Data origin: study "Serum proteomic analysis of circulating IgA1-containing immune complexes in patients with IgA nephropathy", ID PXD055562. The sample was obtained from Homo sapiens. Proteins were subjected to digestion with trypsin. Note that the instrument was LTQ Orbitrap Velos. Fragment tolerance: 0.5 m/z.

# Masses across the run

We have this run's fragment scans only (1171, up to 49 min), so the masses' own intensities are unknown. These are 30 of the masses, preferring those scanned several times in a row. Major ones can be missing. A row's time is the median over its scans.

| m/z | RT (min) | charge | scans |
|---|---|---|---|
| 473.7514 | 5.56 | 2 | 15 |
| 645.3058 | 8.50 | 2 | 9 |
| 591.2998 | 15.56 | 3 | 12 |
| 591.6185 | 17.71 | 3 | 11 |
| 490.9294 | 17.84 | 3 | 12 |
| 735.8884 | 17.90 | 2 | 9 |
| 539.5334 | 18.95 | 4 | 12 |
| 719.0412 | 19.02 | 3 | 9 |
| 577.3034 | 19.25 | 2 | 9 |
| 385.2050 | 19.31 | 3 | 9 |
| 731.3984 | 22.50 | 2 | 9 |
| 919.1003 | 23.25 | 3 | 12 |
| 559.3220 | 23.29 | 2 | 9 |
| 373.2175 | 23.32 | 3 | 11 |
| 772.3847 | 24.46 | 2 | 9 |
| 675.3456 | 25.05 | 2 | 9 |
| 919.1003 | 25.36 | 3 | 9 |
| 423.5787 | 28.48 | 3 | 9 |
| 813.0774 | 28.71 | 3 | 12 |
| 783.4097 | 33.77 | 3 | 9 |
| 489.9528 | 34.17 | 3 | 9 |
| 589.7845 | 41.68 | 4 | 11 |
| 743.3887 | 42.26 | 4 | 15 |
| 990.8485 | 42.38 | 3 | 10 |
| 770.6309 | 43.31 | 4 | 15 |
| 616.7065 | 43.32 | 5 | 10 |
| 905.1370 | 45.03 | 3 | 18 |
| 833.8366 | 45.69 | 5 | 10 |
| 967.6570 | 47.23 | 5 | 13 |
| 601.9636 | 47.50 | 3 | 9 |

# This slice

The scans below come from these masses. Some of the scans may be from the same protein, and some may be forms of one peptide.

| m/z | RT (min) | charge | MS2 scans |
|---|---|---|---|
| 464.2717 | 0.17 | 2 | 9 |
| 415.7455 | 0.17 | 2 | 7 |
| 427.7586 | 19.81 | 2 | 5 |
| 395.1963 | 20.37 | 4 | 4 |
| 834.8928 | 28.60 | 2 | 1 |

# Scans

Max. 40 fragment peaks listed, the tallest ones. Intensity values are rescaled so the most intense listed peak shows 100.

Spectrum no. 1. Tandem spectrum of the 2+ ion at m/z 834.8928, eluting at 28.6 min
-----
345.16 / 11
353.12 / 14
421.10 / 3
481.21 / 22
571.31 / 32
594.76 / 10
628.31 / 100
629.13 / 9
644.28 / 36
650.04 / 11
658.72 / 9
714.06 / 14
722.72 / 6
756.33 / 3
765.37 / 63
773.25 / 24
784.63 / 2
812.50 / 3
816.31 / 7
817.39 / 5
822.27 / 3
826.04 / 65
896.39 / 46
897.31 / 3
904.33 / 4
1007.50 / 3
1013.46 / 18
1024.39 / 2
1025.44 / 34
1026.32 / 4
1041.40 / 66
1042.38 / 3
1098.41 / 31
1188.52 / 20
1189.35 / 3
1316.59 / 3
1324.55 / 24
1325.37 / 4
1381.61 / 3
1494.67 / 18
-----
Call: unassigned

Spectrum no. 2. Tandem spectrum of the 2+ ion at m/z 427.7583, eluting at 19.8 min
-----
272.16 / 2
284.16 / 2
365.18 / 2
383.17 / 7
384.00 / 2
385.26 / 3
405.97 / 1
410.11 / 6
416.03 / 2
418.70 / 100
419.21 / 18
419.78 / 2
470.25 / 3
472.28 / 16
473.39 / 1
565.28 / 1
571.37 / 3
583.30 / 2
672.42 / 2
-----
Call: LIGTPTPR
Certainty: 15%
Other candidates: LEQVLPR, probability 15%; LLDQLPR, probability 10%; GLLVPEAR, probability 5%
Protein: Isoform 2 of Proteasome subunit beta type-8 (PSMB8, P28062-2), if the peptide is right
Fragment matches for the leading candidate: prec-H2O 2+ at 418.70; y4 at 470.25; b4 at 385.26; y5 at 571.37; y2 at 272.16; b3 at 284.16; b6 at 583.30; b6-H2O at 565.28

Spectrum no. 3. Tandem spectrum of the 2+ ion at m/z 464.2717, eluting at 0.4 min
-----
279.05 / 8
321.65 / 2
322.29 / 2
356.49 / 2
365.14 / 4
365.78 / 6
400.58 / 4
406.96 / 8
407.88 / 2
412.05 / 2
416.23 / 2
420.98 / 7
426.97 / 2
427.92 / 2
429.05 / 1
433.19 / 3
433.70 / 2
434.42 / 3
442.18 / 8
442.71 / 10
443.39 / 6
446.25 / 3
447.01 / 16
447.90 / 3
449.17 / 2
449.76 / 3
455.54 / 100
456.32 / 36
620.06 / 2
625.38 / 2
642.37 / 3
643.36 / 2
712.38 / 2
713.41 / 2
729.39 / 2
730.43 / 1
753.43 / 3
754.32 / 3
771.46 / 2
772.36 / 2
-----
Call: PTSPLRTR
Certainty: 65%
Protein: Immunoglobulin J chain (JCHAIN, P01591), if the peptide is right
Fragment matches: prec-H2O 2+ at 455.54; y5 at 642.37; b7 at 753.43; y6 at 729.39; y6-NH3 at 712.38; y6 isotope at 730.43

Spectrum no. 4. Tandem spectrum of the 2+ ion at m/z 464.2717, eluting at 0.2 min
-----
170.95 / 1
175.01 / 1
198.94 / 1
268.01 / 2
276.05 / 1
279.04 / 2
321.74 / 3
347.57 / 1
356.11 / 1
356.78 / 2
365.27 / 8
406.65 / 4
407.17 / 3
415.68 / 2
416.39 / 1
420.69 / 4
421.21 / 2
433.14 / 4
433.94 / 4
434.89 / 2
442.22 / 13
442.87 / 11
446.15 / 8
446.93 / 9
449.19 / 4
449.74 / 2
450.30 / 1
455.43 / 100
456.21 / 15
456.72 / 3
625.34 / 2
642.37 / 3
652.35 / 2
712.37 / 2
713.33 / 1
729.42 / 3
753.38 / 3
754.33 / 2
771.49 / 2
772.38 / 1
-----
Call: PTSPLRTR
Certainty: 98%
Protein: Immunoglobulin J chain (JCHAIN, P01591)
Fragment matches: prec-H2O 2+ at 455.43; y6 2+ or b4-H2O at 365.27; y5 2+ at 321.74; y5 at 642.37; b7 at 753.38; y6 at 729.42; y5-NH3 at 625.34; y6-NH3 at 712.37; y7 2+ at 415.68; b7 isotope at 754.33; y6-NH3 isotope at 713.33

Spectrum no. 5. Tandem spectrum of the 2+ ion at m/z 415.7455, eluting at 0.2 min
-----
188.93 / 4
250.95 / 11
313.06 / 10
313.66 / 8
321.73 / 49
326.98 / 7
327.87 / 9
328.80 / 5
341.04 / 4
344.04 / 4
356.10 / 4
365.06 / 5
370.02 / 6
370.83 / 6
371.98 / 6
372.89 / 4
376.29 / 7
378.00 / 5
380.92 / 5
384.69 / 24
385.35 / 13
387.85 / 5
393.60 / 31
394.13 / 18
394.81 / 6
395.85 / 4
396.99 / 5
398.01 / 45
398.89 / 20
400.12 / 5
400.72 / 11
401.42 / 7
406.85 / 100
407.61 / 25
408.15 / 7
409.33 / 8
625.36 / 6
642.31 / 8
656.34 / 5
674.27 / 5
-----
Against scan 4, this peptide measures about 97.05 Da lighter. Recurring here: that scan's y5 and y5 2+. Shifted by that mass: that scan's b7 to 656.34 (b6 here).
Call: TSPLRTR
Certainty: 85%
Protein: Immunoglobulin J chain (JCHAIN, P01591)
Fragment matches: prec-H2O 2+ at 406.85; y5 2+ at 321.73; y5 at 642.31; y5-NH3 at 625.36; b6 at 656.34

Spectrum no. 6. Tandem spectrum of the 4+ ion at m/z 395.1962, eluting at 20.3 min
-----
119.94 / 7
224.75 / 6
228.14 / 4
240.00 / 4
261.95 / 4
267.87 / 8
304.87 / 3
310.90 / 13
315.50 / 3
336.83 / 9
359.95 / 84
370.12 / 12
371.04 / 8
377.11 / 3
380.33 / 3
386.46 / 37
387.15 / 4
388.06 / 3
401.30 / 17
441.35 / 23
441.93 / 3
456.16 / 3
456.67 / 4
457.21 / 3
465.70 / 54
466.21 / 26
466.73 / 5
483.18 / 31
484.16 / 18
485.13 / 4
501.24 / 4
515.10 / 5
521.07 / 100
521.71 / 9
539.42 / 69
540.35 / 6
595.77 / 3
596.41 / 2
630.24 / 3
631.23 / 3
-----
Call: QQMIFEEHGFRR
Certainty: 99%
Protein: Fibronectin (FN1, P02751)
Fragment matches: y8 3+ or a3 at 359.95; y8 2+ at 539.42; y7 2+ at 465.70; b4-H2O at 483.18; y10 3+ at 441.35; y6 2+ at 401.30; y7 3+ at 310.90; b3-H2O at 370.12; y5 2+ at 336.83; F immonium at 119.94; b4 at 501.24; y9 2+ at 595.77

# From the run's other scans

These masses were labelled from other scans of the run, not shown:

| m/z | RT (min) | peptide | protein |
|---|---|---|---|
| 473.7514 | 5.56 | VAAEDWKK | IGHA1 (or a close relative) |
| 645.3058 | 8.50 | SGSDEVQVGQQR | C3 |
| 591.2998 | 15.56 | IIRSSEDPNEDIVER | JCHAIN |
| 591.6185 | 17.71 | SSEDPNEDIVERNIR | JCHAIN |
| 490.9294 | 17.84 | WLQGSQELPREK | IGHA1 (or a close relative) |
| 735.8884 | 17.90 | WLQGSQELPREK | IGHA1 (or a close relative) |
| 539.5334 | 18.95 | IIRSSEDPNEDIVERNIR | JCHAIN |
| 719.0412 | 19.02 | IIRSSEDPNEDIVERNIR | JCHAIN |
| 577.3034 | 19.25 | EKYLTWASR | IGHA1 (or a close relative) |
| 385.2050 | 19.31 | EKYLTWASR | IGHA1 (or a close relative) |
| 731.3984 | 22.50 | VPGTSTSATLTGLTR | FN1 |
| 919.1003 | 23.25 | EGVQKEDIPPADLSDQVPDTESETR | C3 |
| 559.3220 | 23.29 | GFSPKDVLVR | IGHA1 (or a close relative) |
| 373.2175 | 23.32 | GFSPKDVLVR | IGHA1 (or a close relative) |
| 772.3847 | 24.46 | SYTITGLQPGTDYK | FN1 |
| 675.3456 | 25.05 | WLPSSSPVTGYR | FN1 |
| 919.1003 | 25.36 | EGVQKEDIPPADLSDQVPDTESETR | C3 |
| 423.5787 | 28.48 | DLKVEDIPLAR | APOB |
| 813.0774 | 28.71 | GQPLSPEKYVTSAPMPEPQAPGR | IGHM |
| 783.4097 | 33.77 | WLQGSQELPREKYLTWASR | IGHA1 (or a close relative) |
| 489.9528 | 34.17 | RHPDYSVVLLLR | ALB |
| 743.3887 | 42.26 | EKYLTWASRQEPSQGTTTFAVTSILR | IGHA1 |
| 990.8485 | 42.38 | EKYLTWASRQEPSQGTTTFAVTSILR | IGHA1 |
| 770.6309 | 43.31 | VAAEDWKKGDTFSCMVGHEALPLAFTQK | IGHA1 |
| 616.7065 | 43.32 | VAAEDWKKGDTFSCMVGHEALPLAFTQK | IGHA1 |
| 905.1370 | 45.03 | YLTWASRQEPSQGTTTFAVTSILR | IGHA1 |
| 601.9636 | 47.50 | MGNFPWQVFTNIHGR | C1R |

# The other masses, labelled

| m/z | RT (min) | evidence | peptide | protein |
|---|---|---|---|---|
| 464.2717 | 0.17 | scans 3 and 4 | PTSPLRTR | JCHAIN |
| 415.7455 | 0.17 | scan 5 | TSPLRTR | JCHAIN |
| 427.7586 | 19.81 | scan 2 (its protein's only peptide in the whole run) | LIGTPTPR (only a guess) | PSMB8, if the peptide is right (rests on one peptide) |
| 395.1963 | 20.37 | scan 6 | QQMIFEEHGFRR | FN1 |
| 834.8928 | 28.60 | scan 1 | not assigned | - |
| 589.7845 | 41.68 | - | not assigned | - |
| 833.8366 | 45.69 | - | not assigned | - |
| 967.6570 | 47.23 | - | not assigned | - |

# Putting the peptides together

- Scans 4 and 5: 2 peptides of Immunoglobulin J chain (JCHAIN, P01591). These scans cover residues 75-82 of its 159 residues. Scan 3 may belong here too.